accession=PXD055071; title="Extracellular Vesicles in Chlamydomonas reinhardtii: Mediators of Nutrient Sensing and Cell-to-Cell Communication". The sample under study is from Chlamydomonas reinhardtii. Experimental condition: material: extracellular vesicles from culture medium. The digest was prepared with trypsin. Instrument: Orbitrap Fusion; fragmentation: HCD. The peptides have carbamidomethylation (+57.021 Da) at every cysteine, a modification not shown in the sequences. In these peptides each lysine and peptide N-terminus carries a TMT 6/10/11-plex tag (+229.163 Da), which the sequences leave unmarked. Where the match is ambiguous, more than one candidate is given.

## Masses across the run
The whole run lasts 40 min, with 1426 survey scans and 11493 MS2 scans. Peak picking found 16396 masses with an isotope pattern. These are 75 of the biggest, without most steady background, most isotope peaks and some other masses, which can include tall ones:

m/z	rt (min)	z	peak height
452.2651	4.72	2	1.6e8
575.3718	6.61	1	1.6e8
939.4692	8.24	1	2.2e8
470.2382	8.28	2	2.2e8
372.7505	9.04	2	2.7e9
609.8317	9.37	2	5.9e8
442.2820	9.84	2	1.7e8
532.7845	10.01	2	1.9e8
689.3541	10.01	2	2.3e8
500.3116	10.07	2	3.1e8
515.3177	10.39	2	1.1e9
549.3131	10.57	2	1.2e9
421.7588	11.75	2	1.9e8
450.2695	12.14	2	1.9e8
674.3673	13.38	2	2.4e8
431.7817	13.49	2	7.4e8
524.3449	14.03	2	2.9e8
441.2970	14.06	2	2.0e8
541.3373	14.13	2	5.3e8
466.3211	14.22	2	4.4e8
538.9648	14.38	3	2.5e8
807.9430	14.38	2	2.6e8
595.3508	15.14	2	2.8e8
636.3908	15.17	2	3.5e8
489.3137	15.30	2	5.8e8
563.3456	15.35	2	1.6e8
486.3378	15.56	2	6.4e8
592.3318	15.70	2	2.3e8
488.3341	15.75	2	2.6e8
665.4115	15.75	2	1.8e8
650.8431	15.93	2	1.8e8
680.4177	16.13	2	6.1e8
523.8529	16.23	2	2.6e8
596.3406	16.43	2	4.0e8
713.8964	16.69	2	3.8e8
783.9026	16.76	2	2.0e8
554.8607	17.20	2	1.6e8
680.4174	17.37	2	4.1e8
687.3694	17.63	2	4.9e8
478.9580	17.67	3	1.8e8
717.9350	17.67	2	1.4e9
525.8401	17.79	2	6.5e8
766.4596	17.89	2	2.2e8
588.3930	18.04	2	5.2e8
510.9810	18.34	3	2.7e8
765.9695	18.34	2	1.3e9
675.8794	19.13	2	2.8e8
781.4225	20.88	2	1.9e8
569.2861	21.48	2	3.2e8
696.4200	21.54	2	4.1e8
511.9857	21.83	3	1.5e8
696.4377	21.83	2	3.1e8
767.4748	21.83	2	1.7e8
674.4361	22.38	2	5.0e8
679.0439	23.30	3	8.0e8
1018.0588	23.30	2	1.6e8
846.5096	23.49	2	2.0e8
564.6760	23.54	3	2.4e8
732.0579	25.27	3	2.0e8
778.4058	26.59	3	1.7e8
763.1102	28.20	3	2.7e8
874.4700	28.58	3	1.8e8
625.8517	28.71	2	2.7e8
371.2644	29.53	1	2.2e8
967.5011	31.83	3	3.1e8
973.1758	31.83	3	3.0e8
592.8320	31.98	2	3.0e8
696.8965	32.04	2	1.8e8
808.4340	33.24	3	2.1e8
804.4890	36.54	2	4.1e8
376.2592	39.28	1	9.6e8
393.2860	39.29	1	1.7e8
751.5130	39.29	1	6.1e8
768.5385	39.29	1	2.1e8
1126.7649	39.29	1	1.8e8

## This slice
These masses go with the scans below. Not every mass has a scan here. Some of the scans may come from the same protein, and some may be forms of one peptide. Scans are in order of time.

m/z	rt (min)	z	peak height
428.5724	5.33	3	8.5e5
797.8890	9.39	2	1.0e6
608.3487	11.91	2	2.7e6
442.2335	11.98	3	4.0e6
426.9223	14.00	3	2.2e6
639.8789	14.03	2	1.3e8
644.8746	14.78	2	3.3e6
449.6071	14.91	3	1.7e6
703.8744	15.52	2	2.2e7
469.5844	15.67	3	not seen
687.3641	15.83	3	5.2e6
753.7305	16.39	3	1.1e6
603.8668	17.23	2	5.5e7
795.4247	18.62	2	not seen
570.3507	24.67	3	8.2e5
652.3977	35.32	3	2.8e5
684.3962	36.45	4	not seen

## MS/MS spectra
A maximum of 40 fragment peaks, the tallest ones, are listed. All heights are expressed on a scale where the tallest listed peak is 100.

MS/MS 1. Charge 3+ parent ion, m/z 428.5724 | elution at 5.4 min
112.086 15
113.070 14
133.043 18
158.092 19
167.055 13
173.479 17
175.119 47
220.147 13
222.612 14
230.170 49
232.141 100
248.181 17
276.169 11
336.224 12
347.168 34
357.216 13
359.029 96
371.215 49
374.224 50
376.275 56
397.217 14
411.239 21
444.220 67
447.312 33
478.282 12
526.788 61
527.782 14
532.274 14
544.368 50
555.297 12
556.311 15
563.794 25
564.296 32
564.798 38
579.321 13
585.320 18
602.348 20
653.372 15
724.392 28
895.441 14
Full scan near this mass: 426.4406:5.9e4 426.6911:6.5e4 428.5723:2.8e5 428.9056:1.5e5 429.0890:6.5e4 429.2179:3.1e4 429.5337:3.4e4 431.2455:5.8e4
Sequences that fit:
1. GSPNRVPN(deam)GR (0.99)
Ions assigned: 112.09 Imm-R-NH3, 158.09 y1-NH3+, 175.12 y1+, 222.61 y4++, 230.17 intact tag, 232.14 y2+, 347.17 y3+, 371.22 b5++, 374.22 b2+, 444.22 y4+, 526.79 b8++, 555.30 b9++, 585.32 b4+, 724.39 b5-NH3+

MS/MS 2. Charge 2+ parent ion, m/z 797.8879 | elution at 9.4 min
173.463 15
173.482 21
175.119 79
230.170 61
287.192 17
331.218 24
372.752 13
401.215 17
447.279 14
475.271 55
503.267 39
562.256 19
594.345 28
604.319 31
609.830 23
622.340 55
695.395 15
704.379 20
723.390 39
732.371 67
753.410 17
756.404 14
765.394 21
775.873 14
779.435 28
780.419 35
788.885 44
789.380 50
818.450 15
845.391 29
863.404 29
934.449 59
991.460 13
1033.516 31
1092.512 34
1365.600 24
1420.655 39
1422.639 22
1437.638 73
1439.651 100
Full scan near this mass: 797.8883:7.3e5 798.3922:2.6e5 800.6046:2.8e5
Sequences that fit:
1. GSETQW(ox)VGGSADR (0.90)
Ions assigned: 175.12 y1+, 230.17 intact tag, 287.19 b1+, 475.27 a3+, 503.27 b3+, 562.26 y6+, 604.32 b4+, 704.38 a5+, 732.37 b5+, 788.89 prec-H2O++, 789.38 prec-NH3++, 845.39 y8-H2O+, 863.40 y8+, 934.45 b6+, 991.46 y9+, 1033.52 b7+, 1092.51 y10+, 1420.66 b12+

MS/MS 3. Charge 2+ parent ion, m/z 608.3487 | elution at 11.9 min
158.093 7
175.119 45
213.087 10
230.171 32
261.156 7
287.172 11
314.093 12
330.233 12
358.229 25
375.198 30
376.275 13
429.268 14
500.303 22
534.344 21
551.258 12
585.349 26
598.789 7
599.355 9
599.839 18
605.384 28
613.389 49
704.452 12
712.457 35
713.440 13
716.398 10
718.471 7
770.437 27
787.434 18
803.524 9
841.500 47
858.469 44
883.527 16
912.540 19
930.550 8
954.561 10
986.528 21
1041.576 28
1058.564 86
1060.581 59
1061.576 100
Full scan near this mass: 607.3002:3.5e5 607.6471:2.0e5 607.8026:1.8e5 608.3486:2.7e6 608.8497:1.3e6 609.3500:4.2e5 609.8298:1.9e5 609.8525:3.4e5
Sequences that fit:
1. QAALVEAER (0.99)
Ions assigned: 158.09 y1-NH3+, 175.12 y1+, 230.17 intact tag, 330.23 a1+, 358.23 b1+, 375.20 y3+, 429.27 b2+, 500.30 b3+, 599.84 prec-NH3++, 613.39 b4+, 712.46 b5+, 716.40 y6+, 787.43 y7+, 841.50 b6+, 858.47 y8+, 912.54 b7+, 1041.58 b8+

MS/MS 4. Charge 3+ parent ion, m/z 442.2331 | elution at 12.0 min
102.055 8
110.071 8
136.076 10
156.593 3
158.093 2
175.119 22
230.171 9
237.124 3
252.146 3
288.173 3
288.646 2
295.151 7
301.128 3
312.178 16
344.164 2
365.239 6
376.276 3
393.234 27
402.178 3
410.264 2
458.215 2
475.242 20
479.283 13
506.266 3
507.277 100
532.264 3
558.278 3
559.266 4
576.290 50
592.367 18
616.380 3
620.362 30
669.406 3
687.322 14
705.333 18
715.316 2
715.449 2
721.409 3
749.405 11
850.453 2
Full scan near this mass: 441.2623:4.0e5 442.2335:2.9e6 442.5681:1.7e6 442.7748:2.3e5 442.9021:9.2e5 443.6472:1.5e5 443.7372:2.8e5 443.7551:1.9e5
Sequences that fit:
1. YNLETYHR (0.99)
Ions assigned: 102.06 Imm-E, 110.07 Imm-H, 136.08 Imm-Y, 156.59 y2++, 158.09 y1-NH3+, 175.12 y1+, 230.17 intact tag, 288.65 y4++, 295.15 y2-NH3+, 301.13 int YH, 312.18 y2+, 344.16 y5-H2O++, 365.24 a1+, 393.23 b1+, 402.18 int TYH, 458.22 y3-NH3+, 475.24 y3+, 479.28 a2+, 507.28 b2+, 558.28 y4-H2O+, 559.27 y4-NH3+, 576.29 y4+, 592.37 a3+, 620.36 b3+, 687.32 y5-H2O+, 705.33 y5+, 721.41 a4+, 749.41 b4+, 850.45 b5+

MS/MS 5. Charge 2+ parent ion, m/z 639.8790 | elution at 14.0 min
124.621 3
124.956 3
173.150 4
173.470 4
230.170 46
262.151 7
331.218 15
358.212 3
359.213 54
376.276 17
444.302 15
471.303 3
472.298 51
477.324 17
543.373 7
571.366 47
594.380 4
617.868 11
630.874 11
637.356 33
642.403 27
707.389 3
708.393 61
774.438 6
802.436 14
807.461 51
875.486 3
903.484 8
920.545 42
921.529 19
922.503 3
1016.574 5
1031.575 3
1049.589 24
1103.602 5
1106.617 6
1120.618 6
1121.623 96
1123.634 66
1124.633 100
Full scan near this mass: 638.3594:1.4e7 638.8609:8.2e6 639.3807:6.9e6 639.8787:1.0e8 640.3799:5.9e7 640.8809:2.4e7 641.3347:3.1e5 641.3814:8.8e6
Sequences that fit:
1. EIVACTK (0.99)
Ions assigned: 230.17 intact tag, 331.22 a1+, 359.21 b1+, 376.28 y1+, 444.30 a2+, 472.30 b2+, 477.32 y2+, 543.37 a3+, 571.37 b3+, 630.87 prec-H2O++, 637.36 y3+, 642.40 b4+, 708.39 y4+, 774.44 a5+, 802.44 b5+, 807.46 y5+, 875.49 a6+, 903.48 b6+, 920.55 y6+

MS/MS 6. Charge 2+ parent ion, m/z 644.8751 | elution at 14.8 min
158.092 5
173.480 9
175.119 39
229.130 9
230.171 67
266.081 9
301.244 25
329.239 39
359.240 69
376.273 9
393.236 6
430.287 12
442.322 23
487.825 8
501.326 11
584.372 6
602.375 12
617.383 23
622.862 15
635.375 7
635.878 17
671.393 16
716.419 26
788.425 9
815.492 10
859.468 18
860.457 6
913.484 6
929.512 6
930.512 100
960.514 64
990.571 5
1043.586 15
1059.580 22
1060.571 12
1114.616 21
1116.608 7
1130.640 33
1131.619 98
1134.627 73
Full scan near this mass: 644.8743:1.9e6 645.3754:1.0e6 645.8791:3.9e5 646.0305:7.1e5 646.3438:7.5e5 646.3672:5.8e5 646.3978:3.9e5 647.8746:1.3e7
Sequences that fit:
1. VTATNVDIAR (0.99)
Ions assigned: 158.09 y1-NH3+, 175.12 y1+, 229.13 y2-NH3+, 230.17 intact tag, 301.24 a1+, 329.24 b1+, 359.24 y3+, 430.29 b2+, 501.33 b3+, 584.37 b4-H2O+, 602.38 b4+, 635.88 prec-H2O++, 716.42 b5+, 788.43 y7+, 815.49 b6+, 859.47 y8+, 913.48 b7-NH3+, 930.51 b7+, 960.51 y9+, 1043.59 b8+, 1114.62 b9+

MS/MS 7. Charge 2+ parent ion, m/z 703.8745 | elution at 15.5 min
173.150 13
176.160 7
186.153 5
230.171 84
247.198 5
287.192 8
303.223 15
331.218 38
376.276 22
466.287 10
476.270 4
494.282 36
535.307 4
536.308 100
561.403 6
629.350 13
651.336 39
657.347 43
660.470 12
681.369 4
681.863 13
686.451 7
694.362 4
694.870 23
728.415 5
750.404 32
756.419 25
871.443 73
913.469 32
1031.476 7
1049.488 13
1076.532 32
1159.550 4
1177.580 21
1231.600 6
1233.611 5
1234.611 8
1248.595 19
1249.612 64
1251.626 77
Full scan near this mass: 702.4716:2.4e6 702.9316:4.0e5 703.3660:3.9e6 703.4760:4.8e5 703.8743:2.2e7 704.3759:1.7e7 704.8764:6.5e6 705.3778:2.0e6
Sequences that fit:
1. TYYVDCK (0.99)
Ions assigned: 230.17 intact tag, 303.22 a1+, 331.22 b1+, 376.28 y1+, 466.29 a2+, 476.27 b2-H2O+, 494.28 b2+, 536.31 y2+, 629.35 a3+, 651.34 y3+, 657.35 b3+, 694.87 prec-H2O++, 750.40 y4+, 756.42 b4+, 871.44 b5+, 913.47 y5+, 1031.48 b6+, 1076.53 y6+

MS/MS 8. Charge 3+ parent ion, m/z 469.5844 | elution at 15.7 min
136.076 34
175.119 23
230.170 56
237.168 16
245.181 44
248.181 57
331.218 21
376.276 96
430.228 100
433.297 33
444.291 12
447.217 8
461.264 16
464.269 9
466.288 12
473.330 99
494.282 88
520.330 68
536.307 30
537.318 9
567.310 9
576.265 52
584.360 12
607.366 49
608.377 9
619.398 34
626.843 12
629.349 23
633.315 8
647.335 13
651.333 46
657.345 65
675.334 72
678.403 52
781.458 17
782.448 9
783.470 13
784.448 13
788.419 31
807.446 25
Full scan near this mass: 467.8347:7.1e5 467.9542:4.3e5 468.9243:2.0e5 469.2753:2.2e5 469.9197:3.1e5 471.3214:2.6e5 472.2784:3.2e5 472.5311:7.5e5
The same neutral mass as scan 7, at another charge and at about the same time. Shared peaks include scan 7's b1+, b2+, b3+, y1+, y2+ and y3+.
Sequences that fit:
1. TYYVDCK (0.99)
Ions assigned: 136.08 Imm-Y, 230.17 intact tag, 331.22 b1+, 376.28 y1+, 466.29 a2+, 494.28 b2+, 536.31 y2+, 629.35 a3+, 651.33 y3+, 657.35 b3+

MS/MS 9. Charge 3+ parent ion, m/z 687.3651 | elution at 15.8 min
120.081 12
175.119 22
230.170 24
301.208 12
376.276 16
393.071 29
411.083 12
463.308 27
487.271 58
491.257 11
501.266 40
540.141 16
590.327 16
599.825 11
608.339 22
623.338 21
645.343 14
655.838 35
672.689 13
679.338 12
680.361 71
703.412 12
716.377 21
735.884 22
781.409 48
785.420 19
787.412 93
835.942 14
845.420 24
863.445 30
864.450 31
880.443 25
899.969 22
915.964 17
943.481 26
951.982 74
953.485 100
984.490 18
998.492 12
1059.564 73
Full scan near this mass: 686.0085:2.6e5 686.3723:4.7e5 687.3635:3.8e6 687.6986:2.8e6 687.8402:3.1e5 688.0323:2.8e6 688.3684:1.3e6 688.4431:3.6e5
Sequences that fit:
1. AADASAERPVCLVTGASR (0.99)
Ions assigned: 175.12 y1+, 230.17 intact tag, 301.21 b1+, 487.27 b3+, 491.26 y5+, 501.27 b8++, 590.33 y6+, 599.83 y11-NH3++, 608.34 y11++, 645.34 b5+, 679.34 b11++, 703.41 y7+, 716.38 b6+, 735.88 b12++, 785.42 b13++, 787.41 y15++, 835.94 b14++, 845.42 b7+, 863.45 y8+, 864.45 b15++, 880.44 y17++, 899.97 b16++, 943.48 b17++, 984.49 b8-NH3+, 1059.56 y10+

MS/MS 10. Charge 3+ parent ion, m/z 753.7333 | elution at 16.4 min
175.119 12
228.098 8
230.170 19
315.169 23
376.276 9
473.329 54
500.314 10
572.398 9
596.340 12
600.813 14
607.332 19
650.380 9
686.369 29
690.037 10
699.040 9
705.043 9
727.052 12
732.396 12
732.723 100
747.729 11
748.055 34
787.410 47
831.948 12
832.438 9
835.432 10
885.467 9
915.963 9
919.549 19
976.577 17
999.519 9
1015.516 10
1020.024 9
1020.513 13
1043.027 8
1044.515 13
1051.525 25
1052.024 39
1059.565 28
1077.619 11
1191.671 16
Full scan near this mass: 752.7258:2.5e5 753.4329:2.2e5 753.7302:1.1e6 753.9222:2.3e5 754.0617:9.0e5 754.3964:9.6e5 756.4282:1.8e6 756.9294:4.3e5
Against scan 9, this peptide measures about 199.10 Da heavier. Shared peaks include that scan's y1+, y10+ and y15++. Shifted by that mass, divided by the ion's charge: that scan's b3+ to 686.37 (b5+ here), b7+ to 1044.52 (b9+ here), b8++ to 600.81 (b10++ here), b12++ to 835.43 (b14++ here), b16++ to 999.52 (b18++ here).
Sequences that fit:
1. AQAADASAERPVCLVTGASR (0.90)
Ions assigned: 175.12 y1+, 230.17 intact tag, 600.81 b10++, 686.37 b5+, 747.73 prec-H2O+++, 748.06 prec-NH3+++, 787.41 y15++, 835.43 b14++, 915.96 y18++, 999.52 b18++, 1043.03 b19++, 1044.52 b9+, 1059.57 y10+

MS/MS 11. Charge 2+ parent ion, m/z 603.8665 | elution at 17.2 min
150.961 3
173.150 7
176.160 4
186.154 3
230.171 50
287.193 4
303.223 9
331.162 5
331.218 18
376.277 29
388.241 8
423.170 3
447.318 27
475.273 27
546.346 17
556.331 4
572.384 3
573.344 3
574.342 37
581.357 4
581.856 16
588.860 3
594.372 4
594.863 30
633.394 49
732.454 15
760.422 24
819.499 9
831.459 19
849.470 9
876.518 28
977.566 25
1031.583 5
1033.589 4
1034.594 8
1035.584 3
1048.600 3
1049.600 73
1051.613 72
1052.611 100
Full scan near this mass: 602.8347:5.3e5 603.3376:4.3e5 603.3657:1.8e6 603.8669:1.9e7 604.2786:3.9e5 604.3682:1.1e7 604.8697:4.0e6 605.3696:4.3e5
Sequences that fit:
1. TGSVWAK (0.99)
Ions assigned: 230.17 intact tag, 303.22 a1+, 331.22 b1+, 376.28 y1+, 388.24 b2+, 447.32 y2+, 475.27 b3+, 546.35 a4+, 556.33 b4-H2O+, 574.34 b4+, 594.86 prec-H2O++, 633.39 y3+, 760.42 b5+, 819.50 y5+, 831.46 b6+, 876.52 y6+

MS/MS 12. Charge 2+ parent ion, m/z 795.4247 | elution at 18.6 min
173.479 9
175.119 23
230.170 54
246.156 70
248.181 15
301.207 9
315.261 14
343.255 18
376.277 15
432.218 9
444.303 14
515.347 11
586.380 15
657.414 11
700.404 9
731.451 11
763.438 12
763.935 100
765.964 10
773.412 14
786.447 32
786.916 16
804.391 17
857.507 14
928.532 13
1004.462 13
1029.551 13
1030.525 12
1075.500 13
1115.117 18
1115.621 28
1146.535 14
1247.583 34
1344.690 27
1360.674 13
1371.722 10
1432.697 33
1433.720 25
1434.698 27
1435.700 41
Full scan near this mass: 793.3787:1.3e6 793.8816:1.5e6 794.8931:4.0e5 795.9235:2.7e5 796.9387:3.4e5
Sequences that fit:
1. LTAAAEAATEADAR (0.99)
Ions assigned: 175.12 y1+, 230.17 intact tag, 246.16 y2+, 315.26 a1+, 343.26 b1+, 432.22 y4+, 444.30 b2+, 515.35 b3+, 586.38 b4+, 657.41 b5+, 786.45 b6+, 786.92 prec-NH3++, 804.39 y8+, 857.51 b7+, 928.53 b8+, 1004.46 y10+, 1075.50 y11+, 1146.54 y12+, 1247.58 y13+, 1344.69 b12+

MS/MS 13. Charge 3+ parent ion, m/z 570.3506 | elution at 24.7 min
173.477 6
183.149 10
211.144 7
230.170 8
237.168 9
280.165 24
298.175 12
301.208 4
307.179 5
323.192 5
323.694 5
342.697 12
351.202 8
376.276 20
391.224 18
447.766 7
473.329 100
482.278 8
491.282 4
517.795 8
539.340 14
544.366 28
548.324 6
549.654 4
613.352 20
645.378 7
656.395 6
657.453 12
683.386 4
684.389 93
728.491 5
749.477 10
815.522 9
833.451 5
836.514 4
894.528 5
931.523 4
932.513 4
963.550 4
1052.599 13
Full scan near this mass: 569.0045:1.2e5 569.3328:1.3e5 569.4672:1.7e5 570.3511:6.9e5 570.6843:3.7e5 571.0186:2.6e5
Sequences that fit:
1. APSQAPLSALAPK (0.99)
Ions assigned: 183.15 int PL-CO, 211.14 int PL, 230.17 intact tag, 237.17 y2++, 280.17 int PLS-H2O, 298.18 int PLS, 301.21 b1+, 376.28 y1+, 473.33 y2+, 544.37 y3+, 613.35 b4+, 656.40 y11++, 657.45 y4+, 684.39 b5+, 728.49 y5+, 815.52 y6+, 894.53 b7+, 963.55 b8-H2O+, 1052.60 b9+

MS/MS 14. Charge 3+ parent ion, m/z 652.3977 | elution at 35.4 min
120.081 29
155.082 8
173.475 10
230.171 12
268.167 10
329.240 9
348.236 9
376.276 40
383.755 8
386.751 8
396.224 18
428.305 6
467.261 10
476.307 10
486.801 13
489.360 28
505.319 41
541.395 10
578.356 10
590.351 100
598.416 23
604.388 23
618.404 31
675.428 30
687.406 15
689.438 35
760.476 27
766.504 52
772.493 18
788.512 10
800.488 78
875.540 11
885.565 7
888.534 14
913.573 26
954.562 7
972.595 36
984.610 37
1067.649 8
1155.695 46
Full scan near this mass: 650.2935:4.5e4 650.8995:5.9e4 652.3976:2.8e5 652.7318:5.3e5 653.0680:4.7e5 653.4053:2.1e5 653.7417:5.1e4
Sequences that fit:
1. VFNPIPGLQAAIEK (0.99)
Ions assigned: 120.08 Imm-F, 155.08 int PG, 230.17 intact tag, 268.17 int IPG, 329.24 b1+, 376.28 y1+, 396.22 int PGLQ, 467.26 int PGLQA, 476.31 b2+, 505.32 y2+, 578.36 y9++, 590.35 b3+, 618.40 y3+, 687.41 b4+, 689.44 y4+, 760.48 y5+, 772.49 a5+, 800.49 b5+, 888.53 y6+, 954.56 b7+, 1067.65 b8+, 1155.70 y9+

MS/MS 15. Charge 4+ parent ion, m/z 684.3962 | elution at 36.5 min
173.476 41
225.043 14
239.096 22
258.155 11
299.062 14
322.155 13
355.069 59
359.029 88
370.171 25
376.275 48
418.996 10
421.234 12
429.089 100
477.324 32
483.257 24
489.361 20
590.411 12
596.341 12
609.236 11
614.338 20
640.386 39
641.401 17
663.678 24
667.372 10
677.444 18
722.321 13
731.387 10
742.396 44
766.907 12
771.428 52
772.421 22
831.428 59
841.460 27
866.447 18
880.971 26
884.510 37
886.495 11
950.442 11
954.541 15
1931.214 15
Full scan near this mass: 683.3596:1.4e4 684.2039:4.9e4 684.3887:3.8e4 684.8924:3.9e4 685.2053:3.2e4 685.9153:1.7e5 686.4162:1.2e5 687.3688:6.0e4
Sequences that fit:
1. DKPDM(ox)SLAEAEVLALSTLK (0.90)
Ions assigned: 376.28 y1+, 489.36 y2+, 590.41 y3+, 677.44 y4+, 731.39 b9++, 766.91 b10++, 831.43 b11++, 880.97 b12++

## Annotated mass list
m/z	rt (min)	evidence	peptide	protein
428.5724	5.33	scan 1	GSPNRVPN(deam)GR	1,3-beta-glucan synthase (A0A2K3DYT3)
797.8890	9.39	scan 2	GSETQW(ox)VGGSADR	Fungal lipase-type domain-containing protein (A0A2K3DCY5)
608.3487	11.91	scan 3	QAALVEAER	RSP2
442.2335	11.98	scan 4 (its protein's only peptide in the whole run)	YNLETYHR	rpoB2 (rests on one peptide)
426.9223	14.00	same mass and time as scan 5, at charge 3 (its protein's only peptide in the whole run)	EIVACTK	RBCS1 (or a close relative) (rests on one peptide)
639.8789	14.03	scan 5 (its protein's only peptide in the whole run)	EIVACTK	RBCS1 (or a close relative) (rests on one peptide)
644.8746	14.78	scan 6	VTATNVDIAR	Proteasome subunit alpha type (A8J6K9)
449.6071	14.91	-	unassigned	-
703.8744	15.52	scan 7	TYYVDCK	Fungal lipase-type domain-containing protein (A0A2K3DCY5)
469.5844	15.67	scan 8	TYYVDCK	Fungal lipase-type domain-containing protein (A0A2K3DCY5)
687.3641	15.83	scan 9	AADASAERPVCLVTGASR	3-oxoacyl-[acyl-carrier-protein] reductase (Q84X75)
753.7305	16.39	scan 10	AQAADASAERPVCLVTGASR	3-oxoacyl-[acyl-carrier-protein] reductase (Q84X75)
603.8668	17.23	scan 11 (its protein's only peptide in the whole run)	TGSVWAK	Uncharacterized protein (A0A2K3D5Y3) (rests on one peptide)
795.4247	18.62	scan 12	LTAAAEAATEADAR	RSP2
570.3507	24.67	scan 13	APSQAPLSALAPK	1,3-beta-glucan synthase (A0A2K3DYT3)
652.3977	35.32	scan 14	VFNPIPGLQAAIEK	RSP2
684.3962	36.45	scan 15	DKPDM(ox)SLAEAEVLALSTLK	Proteasome subunit alpha type (A8J6K9)

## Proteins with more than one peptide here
- Scans 1 and 13: 2 peptides of 1,3-beta-glucan synthase (CHLRE_03g198200v5, A0A2K3DYT3). These scans cover residues 89-101 and 765-774 of its 3455 residues.
- Scans 2, 7 and 8: 2 peptides of Fungal lipase-type domain-containing protein (CHLRE_09g399400v5, A0A2K3DCY5). These scans cover residues 153-159 and 742-754 of its 1195 residues.
- Scans 3, 12 and 14: 3 peptides of Flagellar radial spoke protein 2 (RSP2, Q6UBQ3). These scans cover residues 426-453 and 607-615 of its 738 residues.
- Scans 6 and 15: 2 peptides of Proteasome subunit alpha type (CHLRE_17g724350v5, A8J6K9). These scans cover residues 187-205 and 212-221 of its 241 residues.
- Scans 9 and 10: 2 peptides of 3-oxoacyl-[acyl-carrier-protein] reductase (CHLRE_03g172000v5, Q84X75). These scans cover residues 70-89 of its 322 residues.